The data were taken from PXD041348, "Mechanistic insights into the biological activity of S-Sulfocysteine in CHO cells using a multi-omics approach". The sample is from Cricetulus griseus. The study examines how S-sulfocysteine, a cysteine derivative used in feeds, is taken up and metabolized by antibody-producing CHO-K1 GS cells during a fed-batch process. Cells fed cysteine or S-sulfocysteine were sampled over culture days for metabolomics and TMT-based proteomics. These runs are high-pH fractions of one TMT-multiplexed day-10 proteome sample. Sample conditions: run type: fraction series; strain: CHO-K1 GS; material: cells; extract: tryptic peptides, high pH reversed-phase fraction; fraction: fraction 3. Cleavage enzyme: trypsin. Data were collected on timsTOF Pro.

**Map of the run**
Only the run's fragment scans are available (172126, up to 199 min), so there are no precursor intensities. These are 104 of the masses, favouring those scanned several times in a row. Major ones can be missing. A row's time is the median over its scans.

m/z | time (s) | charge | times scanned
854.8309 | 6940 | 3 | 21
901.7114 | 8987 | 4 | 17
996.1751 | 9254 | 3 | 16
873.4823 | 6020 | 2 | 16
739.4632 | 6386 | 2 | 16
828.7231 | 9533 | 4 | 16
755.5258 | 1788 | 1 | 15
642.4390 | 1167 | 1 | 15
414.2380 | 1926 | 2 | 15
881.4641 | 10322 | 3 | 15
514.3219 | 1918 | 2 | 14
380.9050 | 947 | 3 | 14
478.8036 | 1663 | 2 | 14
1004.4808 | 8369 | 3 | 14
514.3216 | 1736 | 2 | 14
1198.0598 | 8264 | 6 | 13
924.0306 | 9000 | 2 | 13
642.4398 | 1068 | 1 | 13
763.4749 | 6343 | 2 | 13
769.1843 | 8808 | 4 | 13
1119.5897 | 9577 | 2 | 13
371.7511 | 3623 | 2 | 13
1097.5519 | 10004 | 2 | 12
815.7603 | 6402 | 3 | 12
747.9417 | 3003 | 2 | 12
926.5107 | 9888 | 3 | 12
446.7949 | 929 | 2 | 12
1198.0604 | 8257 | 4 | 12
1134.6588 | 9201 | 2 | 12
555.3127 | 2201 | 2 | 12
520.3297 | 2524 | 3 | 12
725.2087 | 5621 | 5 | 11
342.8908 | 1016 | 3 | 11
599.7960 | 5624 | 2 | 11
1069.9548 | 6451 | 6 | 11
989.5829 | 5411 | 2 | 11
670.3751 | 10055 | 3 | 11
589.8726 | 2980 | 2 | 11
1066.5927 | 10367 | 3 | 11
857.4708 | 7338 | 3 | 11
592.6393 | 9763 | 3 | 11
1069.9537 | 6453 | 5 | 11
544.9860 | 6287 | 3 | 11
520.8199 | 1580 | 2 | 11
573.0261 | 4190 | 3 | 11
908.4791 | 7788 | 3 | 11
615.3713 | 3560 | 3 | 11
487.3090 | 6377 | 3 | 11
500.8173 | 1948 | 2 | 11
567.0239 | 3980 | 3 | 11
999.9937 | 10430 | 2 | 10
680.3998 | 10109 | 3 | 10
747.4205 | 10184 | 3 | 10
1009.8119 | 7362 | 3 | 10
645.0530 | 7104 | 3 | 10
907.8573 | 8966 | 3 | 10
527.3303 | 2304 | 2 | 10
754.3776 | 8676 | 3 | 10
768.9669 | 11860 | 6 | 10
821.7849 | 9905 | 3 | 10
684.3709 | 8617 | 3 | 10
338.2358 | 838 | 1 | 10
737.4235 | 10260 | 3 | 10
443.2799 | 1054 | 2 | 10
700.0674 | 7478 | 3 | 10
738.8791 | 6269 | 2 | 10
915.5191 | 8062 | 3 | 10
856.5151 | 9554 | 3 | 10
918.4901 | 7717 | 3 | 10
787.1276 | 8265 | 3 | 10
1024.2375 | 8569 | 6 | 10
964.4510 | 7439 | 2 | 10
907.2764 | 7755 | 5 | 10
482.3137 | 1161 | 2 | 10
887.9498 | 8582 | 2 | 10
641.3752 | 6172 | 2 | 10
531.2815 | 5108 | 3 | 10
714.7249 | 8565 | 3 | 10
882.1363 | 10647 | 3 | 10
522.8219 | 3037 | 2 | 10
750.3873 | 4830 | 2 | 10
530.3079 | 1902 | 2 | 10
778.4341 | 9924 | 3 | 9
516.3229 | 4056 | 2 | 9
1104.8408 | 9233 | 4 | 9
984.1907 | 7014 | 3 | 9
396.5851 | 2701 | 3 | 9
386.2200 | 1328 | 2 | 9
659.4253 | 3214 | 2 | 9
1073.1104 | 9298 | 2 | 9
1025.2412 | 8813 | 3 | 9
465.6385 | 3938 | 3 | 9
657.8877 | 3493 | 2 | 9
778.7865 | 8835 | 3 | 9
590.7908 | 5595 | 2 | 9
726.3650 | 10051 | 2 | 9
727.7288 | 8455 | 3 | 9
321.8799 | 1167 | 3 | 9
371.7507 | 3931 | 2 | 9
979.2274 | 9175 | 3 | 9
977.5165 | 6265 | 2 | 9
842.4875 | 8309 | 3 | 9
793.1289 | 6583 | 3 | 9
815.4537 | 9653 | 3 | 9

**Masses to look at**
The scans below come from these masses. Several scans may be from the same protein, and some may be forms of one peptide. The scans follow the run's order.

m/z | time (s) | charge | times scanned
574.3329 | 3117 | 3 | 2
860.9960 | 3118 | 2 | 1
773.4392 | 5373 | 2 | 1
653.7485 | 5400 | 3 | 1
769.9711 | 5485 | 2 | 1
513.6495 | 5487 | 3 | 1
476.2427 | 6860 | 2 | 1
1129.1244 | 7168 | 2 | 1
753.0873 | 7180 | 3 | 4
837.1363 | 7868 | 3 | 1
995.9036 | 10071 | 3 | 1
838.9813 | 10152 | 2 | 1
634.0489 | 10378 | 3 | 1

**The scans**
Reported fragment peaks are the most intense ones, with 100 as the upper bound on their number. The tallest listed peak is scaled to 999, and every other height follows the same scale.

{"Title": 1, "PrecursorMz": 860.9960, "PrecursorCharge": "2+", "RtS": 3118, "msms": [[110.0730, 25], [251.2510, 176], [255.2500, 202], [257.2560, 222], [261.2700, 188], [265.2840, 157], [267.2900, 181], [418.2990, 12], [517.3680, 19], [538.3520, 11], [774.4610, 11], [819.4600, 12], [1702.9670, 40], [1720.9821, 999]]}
Candidate: [TMTpro]-LVQEQGSHSK[TMTpro]
ID confidence: 90%
From: Myosin-10 (Myh10, A0A8C2MF92)
Ion assignments:
110.0730,imm(H)
418.2990,b1
517.3680,b2
538.3520,y2
774.4610,b4
819.4600,y5
1720.9821,prec

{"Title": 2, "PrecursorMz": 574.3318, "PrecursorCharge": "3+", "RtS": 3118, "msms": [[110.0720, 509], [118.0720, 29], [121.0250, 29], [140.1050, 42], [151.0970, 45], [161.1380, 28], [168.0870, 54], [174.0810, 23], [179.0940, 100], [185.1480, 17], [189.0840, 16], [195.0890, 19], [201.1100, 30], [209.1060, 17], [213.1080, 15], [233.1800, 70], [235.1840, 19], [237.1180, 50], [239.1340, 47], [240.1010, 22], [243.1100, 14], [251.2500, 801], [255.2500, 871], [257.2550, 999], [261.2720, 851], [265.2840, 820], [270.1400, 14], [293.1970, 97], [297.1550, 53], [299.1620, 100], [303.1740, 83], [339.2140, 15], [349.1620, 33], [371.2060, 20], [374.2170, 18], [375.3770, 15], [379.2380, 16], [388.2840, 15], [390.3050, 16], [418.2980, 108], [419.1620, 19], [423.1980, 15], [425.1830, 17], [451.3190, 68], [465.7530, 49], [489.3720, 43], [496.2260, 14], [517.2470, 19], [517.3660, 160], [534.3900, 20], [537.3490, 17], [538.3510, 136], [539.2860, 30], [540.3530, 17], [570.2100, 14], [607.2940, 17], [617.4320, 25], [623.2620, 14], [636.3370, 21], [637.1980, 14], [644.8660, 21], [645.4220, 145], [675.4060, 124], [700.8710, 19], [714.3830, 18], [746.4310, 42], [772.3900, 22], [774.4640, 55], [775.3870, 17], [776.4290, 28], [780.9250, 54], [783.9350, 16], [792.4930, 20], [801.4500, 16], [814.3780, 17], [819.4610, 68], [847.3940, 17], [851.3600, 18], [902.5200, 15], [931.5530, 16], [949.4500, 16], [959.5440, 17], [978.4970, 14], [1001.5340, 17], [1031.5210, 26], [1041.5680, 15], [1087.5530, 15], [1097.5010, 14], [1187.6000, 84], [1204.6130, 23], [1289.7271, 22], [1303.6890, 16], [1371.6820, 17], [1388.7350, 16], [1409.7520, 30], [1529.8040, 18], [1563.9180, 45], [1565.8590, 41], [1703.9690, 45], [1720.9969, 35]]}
The same neutral mass as scan 1, in a different charge state and at about the same time. Recurring here: scan 1's b1, b2, b4, y2 and y5.
Candidate: [TMTpro]-LVQEQGSHSK[TMTpro]
ID confidence: 99%
From: Myosin-10 (Myh10, A0A8C2MF92)
Ion assignments:
110.0720,imm(H)
390.3050,a1
418.2980,b1
451.3190,y1
465.7530,y6-NH3++
489.3720,a2
517.3660,b2
538.3510,y2
617.4320,a3
645.4220,b3
675.4060,y3
774.4640,b4
801.4500,y5-H2O
819.4610,y5
902.5200,b5
931.5530,a6
959.5440,b6
1187.6000,y8-NH3
1204.6130,y8
1303.6890,y9

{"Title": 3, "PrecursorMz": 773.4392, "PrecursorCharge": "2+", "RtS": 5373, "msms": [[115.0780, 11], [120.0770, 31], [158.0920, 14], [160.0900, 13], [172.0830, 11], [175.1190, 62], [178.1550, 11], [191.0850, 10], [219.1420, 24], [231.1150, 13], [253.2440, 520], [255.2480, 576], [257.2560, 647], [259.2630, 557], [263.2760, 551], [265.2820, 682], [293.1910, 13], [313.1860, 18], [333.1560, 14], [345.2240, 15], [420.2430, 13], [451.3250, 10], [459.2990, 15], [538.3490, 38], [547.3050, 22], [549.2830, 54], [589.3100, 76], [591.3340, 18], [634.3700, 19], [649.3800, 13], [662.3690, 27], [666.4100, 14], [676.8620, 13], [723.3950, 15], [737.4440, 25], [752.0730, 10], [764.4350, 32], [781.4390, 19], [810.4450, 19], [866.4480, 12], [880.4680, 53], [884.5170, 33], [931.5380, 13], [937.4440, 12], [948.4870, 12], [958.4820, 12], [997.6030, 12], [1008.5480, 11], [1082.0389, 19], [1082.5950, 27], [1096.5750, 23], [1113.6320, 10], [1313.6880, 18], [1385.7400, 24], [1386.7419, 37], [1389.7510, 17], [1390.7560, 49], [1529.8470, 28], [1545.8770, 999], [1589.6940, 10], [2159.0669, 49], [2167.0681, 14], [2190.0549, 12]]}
Candidate: [TMTpro]-DEIFAQSK[TMTpro]
ID confidence: 90%
From: Myosin-10 (Myh10, A0A8C2MF92)
Ion assignments:
420.2430,b1
451.3250,y1
538.3490,y2
549.2830,b2
634.3700,a3
649.3800,y3-NH3
662.3690,b3
666.4100,y3
737.4440,y4
764.4350,prec-H2O++
880.4680,b5
884.5170,y5
997.6030,y6
1008.5480,b6
1545.8770,prec

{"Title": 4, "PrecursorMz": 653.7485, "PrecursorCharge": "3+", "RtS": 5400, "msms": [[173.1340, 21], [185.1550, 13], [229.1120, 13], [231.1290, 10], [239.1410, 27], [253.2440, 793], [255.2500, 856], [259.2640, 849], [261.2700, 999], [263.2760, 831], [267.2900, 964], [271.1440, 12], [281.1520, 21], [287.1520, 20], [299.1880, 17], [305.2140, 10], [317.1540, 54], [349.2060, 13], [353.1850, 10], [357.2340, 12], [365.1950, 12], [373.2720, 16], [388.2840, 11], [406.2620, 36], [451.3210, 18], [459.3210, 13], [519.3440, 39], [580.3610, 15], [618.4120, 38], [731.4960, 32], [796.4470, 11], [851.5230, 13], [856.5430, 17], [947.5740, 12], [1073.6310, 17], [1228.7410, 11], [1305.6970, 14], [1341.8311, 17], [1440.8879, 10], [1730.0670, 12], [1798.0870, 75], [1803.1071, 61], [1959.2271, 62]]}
Candidate: [TMTpro]-TLVITDK[TMTpro]EK[TMTpro]
ID confidence: 90%
From: Large ribosomal subunit protein eL38 (Rpl38, A0A8C2MKH5)
Ion assignments:
305.2140,whole tag
406.2620,b1
451.3210,y1
519.3440,b2
580.3610,y2
618.4120,b3
731.4960,b4
947.5740,b6
1228.7410,y5
1341.8311,y6
1440.8879,y7
1959.2271,prec

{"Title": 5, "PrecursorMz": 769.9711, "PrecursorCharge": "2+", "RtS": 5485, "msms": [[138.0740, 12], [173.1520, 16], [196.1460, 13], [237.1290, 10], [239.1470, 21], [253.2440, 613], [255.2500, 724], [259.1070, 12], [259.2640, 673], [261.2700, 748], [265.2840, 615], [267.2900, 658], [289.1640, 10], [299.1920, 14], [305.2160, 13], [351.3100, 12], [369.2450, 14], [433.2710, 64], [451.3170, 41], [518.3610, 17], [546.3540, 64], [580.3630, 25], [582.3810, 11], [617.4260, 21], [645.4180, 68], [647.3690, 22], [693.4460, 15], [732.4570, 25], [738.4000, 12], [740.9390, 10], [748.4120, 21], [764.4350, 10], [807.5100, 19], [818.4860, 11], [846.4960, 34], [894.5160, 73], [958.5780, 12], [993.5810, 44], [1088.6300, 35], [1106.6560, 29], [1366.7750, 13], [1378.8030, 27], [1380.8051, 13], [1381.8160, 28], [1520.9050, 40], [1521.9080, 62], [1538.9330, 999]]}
Candidate: [TMTpro]-QIVSNLEK[TMTpro]
ID confidence: 60%
Could also be: [TMTpro]-QLVSNLEK[TMTpro] (30%)
From: Myosin-10 (Myh10, A0A8C2MF92)
Ion assignments for the first candidate:
433.2710,b1
451.3170,y1
518.3610,a2
546.3540,b2
580.3630,y2
617.4260,a3
645.4180,b3
693.4460,y3
732.4570,b4
846.4960,b5
894.5160,y5
993.5810,y6
1088.6300,b7
1106.6560,y7
1538.9330,prec

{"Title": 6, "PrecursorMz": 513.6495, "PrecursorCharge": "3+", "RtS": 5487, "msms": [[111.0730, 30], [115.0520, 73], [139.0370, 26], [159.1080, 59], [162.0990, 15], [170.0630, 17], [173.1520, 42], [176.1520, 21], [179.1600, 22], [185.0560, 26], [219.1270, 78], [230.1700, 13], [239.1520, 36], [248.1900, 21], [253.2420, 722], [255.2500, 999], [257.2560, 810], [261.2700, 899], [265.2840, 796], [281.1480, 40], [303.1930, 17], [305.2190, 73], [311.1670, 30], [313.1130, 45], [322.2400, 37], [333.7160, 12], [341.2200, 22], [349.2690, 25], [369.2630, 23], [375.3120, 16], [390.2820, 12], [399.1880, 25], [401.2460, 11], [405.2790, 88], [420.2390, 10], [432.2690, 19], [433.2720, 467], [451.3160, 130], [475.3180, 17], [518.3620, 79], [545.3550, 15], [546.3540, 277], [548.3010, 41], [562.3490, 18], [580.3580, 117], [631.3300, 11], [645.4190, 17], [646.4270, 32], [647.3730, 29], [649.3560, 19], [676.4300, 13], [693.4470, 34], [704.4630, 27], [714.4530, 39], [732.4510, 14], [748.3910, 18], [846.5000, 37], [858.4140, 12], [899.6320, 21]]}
Candidate: [TMTpro]-QIVSNLEK[TMTpro]
ID confidence: 65%
Could also be: [TMTpro]-QLVSNLEK[TMTpro] (35%)
From: Myosin-10 (Myh10, A0A8C2MF92)
Ion assignments for the first candidate:
405.2790,a1
433.2720,b1
451.3160,y1
518.3620,a2
546.3540,b2
562.3490,y2-H2O
580.3580,y2
645.4190,b3
693.4470,y3
704.4630,a4
714.4530,b4-H2O
732.4510,b4
846.5000,b5

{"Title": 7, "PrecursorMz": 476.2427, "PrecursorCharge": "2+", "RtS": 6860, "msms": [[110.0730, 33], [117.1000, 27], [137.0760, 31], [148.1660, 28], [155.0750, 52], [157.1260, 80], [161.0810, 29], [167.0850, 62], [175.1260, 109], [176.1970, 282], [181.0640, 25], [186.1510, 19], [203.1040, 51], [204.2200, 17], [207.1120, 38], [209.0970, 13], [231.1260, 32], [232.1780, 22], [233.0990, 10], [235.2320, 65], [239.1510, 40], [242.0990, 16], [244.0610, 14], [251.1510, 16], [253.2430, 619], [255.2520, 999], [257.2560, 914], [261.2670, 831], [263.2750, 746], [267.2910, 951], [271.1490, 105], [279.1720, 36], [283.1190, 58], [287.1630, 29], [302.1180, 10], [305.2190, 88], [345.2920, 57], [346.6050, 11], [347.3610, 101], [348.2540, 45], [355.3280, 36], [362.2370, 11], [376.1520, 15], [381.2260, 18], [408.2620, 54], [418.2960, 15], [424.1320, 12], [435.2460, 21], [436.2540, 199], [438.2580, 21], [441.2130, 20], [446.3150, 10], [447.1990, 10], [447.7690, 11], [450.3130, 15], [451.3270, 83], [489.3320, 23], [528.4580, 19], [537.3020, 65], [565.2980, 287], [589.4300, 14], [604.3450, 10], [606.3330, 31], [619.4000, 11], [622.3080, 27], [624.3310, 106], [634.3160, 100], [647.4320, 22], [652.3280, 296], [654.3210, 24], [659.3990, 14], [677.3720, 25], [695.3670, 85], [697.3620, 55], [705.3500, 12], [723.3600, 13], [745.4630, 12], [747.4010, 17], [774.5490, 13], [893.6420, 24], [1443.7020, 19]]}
Candidate: unidentified

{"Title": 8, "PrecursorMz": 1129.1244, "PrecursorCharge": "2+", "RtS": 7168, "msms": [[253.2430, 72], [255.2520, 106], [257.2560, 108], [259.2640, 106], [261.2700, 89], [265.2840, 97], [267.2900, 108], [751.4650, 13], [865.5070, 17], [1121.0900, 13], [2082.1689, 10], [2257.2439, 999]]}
Candidate: [TMTpro]-AVIYNPATQADWTAK[TMTpro]
ID confidence: 60%
From: Myosin-10 (Myh10, A0A8C2MF92), if the peptide is right
Ion assignments:
751.4650,b4
865.5070,b5
2257.2439,prec

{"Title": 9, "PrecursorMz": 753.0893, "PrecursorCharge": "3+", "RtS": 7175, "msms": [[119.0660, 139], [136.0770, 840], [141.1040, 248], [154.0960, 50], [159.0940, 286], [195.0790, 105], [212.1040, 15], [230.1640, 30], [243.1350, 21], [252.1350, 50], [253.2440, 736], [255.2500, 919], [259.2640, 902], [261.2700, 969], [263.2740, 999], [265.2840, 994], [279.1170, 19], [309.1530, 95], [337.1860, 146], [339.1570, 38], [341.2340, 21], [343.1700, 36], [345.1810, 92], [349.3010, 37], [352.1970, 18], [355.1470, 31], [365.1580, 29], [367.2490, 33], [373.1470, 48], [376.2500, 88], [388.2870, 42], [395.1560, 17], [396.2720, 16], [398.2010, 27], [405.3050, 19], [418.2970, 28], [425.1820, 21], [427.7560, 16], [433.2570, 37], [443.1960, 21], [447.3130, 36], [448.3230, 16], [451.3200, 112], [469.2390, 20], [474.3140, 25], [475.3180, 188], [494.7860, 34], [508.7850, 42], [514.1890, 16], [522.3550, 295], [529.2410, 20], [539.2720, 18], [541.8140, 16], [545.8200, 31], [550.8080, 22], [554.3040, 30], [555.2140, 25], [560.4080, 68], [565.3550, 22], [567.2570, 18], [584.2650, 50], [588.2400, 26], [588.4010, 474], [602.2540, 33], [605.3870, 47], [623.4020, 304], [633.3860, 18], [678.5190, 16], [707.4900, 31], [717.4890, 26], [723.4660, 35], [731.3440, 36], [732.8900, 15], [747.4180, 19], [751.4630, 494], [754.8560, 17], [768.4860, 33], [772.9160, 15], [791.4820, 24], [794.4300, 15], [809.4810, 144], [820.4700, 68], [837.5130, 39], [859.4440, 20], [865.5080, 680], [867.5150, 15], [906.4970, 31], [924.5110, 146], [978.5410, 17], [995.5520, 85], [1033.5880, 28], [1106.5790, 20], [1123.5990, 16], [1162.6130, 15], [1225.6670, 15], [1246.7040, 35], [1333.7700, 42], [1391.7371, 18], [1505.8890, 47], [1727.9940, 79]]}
Candidate: [TMTpro]-AVIYNPATQADWTAK[TMTpro]
ID confidence: 99%
From: Myosin-10 (Myh10, A0A8C2MF92)
Ion assignments:
136.0770,imm(Y)
159.0940,imm(W)
373.1470,internal ADW
376.2500,b1
398.2010,internal PATQ
451.3200,y1
469.2390,internal PATQA
475.3180,b2
522.3550,y2
560.4080,a3
584.2650,internal PATQAD
588.4010,b3
605.3870,y3-H2O
623.4020,y3
723.4660,a4
751.4630,b4
809.4810,y4
837.5130,a5
865.5080,b5
906.4970,y5-H2O
924.5110,y5
995.5520,y6
1033.5880,b7
1106.5790,y7-NH3
1123.5990,y7

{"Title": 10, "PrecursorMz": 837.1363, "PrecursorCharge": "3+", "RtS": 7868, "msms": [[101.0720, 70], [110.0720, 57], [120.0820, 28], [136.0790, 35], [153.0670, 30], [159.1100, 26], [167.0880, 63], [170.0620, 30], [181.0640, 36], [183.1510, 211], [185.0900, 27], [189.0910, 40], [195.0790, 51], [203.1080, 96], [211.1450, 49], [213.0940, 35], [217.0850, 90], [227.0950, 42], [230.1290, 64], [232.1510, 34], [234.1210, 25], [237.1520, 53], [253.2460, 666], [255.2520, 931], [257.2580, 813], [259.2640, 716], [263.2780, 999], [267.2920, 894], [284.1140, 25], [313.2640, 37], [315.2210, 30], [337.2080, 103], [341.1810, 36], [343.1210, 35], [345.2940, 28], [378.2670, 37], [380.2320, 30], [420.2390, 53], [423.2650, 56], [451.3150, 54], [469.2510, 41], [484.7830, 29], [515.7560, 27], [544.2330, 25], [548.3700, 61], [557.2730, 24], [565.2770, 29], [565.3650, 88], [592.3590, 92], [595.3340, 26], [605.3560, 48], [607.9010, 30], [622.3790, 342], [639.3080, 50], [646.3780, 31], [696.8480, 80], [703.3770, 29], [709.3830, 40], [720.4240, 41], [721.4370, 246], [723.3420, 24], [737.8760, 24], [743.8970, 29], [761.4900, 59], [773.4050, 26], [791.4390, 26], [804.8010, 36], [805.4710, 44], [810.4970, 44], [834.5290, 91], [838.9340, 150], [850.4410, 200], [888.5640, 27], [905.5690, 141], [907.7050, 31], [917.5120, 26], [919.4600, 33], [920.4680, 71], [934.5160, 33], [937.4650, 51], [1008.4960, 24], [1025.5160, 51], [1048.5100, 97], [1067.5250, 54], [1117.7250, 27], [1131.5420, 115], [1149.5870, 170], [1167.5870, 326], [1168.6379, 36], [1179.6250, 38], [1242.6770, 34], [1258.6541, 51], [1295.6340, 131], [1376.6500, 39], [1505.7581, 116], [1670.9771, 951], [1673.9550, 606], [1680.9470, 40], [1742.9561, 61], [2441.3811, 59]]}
Candidate: [TMTpro]-TVSEESETQPLVALVGNK[TMTpro]
ID confidence: 99%
From: Ras-related protein Rab-28 (Rab28, G3HXK0)
Ion assignments:
378.2670,a1
451.3150,y1
565.3650,y2
592.3590,b3
605.3560,y3-NH3
607.9010,y9++
622.3790,y3
703.3770,b4-H2O
721.4370,y4
834.5290,y5
850.4410,b5
888.5640,y6-NH3
905.5690,y6
919.4600,b6-H2O
937.4650,b6
1048.5100,b7-H2O
1117.7250,y8
1167.5870,b8
1295.6340,b9
1505.7581,b11

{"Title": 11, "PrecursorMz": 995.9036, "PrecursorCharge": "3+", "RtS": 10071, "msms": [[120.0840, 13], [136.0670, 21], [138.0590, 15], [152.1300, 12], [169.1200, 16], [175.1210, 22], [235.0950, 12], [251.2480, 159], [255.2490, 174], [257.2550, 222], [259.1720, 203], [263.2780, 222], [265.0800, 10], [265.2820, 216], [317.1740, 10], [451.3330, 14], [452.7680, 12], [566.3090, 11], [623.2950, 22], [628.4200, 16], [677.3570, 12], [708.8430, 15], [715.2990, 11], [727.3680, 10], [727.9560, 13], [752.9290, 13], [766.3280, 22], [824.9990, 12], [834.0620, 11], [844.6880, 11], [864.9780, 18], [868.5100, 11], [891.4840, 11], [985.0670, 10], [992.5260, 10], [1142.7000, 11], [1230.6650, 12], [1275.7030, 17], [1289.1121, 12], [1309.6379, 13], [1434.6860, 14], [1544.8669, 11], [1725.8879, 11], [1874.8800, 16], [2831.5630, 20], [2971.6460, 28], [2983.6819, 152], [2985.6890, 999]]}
Candidate: [TMTpro]-LQNELDNVSTLLEEAEK[TMTpro]K[TMTpro]
ID confidence: 60%
From: Myosin-10 (Myh10, A0A8C2MF92), if the peptide is right
Ion assignments:
985.0670,y12++
1230.6650,b8
1275.7030,y17-H2O++
2985.6890,prec

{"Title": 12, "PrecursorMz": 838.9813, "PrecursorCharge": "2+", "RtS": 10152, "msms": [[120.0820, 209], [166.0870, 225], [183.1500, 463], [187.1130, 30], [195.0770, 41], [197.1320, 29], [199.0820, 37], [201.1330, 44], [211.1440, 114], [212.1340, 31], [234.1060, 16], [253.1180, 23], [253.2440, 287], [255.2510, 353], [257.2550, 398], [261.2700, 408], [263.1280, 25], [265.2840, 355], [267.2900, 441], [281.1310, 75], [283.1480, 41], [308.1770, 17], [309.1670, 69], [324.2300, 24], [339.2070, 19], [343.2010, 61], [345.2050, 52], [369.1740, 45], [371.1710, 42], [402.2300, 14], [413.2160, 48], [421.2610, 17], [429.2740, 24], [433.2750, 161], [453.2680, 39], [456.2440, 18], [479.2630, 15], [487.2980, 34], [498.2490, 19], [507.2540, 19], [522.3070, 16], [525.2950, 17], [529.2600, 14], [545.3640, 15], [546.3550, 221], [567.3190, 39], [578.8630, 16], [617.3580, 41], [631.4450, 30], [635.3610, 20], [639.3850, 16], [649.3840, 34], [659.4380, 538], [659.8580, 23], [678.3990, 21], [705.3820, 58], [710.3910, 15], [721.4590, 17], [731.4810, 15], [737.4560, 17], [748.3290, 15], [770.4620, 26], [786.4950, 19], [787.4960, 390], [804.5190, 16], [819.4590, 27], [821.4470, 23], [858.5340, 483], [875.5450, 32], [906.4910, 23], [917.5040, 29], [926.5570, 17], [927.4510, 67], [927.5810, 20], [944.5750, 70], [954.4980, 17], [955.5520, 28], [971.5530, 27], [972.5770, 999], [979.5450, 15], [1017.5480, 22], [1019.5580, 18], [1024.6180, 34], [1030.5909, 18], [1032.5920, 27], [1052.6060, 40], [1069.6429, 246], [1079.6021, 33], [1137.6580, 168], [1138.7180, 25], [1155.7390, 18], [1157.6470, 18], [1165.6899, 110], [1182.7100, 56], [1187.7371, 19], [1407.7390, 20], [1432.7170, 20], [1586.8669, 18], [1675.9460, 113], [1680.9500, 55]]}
Candidate: [TMTpro]-QLLQANPILESF
ID confidence: 99%
From: Myosin-10 (Myh10, A0A8C2MF92)
Ion assignments:
120.0820,imm(F)
166.0870,y1
183.1500,internal PI-CO
211.1440,internal PI
253.1180,y2
324.2300,internal PIL
433.2750,b1
453.2680,internal PILE
546.3550,b2
631.4450,a3
659.4380,b3
705.3820,y6
770.4620,b4-NH3
787.4960,b4
858.5340,b5
955.5520,b6-NH3
972.5770,b6
1052.6060,b7-NH3
1069.6429,b7
1165.6899,b8-NH3
1182.7100,b8

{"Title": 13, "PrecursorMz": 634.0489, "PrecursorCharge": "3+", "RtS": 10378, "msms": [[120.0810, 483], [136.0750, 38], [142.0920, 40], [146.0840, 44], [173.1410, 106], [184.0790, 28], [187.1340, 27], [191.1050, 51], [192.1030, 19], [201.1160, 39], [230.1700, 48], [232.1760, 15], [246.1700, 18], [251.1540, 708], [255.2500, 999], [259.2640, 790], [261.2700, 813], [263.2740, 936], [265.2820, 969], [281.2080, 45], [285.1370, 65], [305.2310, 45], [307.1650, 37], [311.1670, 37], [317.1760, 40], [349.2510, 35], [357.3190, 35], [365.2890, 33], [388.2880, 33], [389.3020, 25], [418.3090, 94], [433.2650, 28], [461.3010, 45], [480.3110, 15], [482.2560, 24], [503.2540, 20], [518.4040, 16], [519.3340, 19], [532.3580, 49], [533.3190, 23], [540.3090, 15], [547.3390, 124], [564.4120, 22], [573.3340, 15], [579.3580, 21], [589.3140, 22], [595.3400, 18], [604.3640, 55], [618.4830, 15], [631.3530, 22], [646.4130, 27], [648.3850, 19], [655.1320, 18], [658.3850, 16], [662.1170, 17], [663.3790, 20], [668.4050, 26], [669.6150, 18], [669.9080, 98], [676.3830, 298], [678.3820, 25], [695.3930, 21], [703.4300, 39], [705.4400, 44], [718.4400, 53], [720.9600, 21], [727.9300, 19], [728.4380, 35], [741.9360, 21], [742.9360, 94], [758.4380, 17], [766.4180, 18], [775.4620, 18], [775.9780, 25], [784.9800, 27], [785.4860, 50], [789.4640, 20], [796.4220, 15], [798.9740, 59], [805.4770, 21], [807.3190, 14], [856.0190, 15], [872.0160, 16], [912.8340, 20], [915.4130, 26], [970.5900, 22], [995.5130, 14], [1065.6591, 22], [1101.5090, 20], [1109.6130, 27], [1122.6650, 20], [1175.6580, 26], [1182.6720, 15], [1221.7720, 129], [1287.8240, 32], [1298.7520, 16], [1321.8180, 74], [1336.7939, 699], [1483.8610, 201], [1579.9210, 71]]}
Candidate: [TMTpro]-IEEIK[TMTpro]DFLLTA
ID confidence: 99%
From: Large ribosomal subunit protein eL38 (Rpl38, A0A8C2MKH5)
Ion assignments:
120.0810,imm(F)
191.1050,y2
547.3390,b2
604.3640,y8-NH3++
648.3850,a3
668.4050,y9-H2O++
676.3830,b3
789.4640,b4
798.9740,b8++
1221.7720,b5
1336.7939,b6
1483.8610,b7
1579.9210,b8-NH3

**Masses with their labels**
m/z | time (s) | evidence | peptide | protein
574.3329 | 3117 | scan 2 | [TMTpro]-LVQEQGSHSK[TMTpro] | Myh10
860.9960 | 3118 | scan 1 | [TMTpro]-LVQEQGSHSK[TMTpro] | Myh10
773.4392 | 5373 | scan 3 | [TMTpro]-DEIFAQSK[TMTpro] | Myh10
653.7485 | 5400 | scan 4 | [TMTpro]-TLVITDK[TMTpro]EK[TMTpro] | Rpl38
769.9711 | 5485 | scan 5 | [TMTpro]-QIVSNLEK[TMTpro] (I or L uncertain) | Myh10
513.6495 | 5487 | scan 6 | [TMTpro]-QIVSNLEK[TMTpro] (I or L uncertain) | Myh10
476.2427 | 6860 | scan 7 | unassigned | -
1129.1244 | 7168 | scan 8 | [TMTpro]-AVIYNPATQADWTAK[TMTpro] (uncertain) | Myh10, if the peptide is right
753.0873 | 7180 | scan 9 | [TMTpro]-AVIYNPATQADWTAK[TMTpro] | Myh10
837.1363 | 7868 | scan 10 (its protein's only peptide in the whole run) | [TMTpro]-TVSEESETQPLVALVGNK[TMTpro] | Rab28 (rests on one peptide)
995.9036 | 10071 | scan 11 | [TMTpro]-LQNELDNVSTLLEEAEK[TMTpro]K[TMTpro] (uncertain) | Myh10, if the peptide is right
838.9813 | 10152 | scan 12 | [TMTpro]-QLLQANPILESF | Myh10
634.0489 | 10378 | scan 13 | [TMTpro]-IEEIK[TMTpro]DFLLTA | Rpl38

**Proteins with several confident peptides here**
- Scans 1, 2, 3, 5, 6, 9 and 12: 5 peptides of Myosin-10 (Myh10, A0A8C2MF92). These scans cover residues 19-33, 227-238, 563-572, 1472-1479 and 1700-1707 of its 2007 residues. Scans 8 and 11 may belong here too.
- Scans 4 and 13: 2 peptides of Large ribosomal subunit protein eL38 (Rpl38, A0A8C2MKH5). These scans cover residues 5-15 and 44-52 of its 70 residues.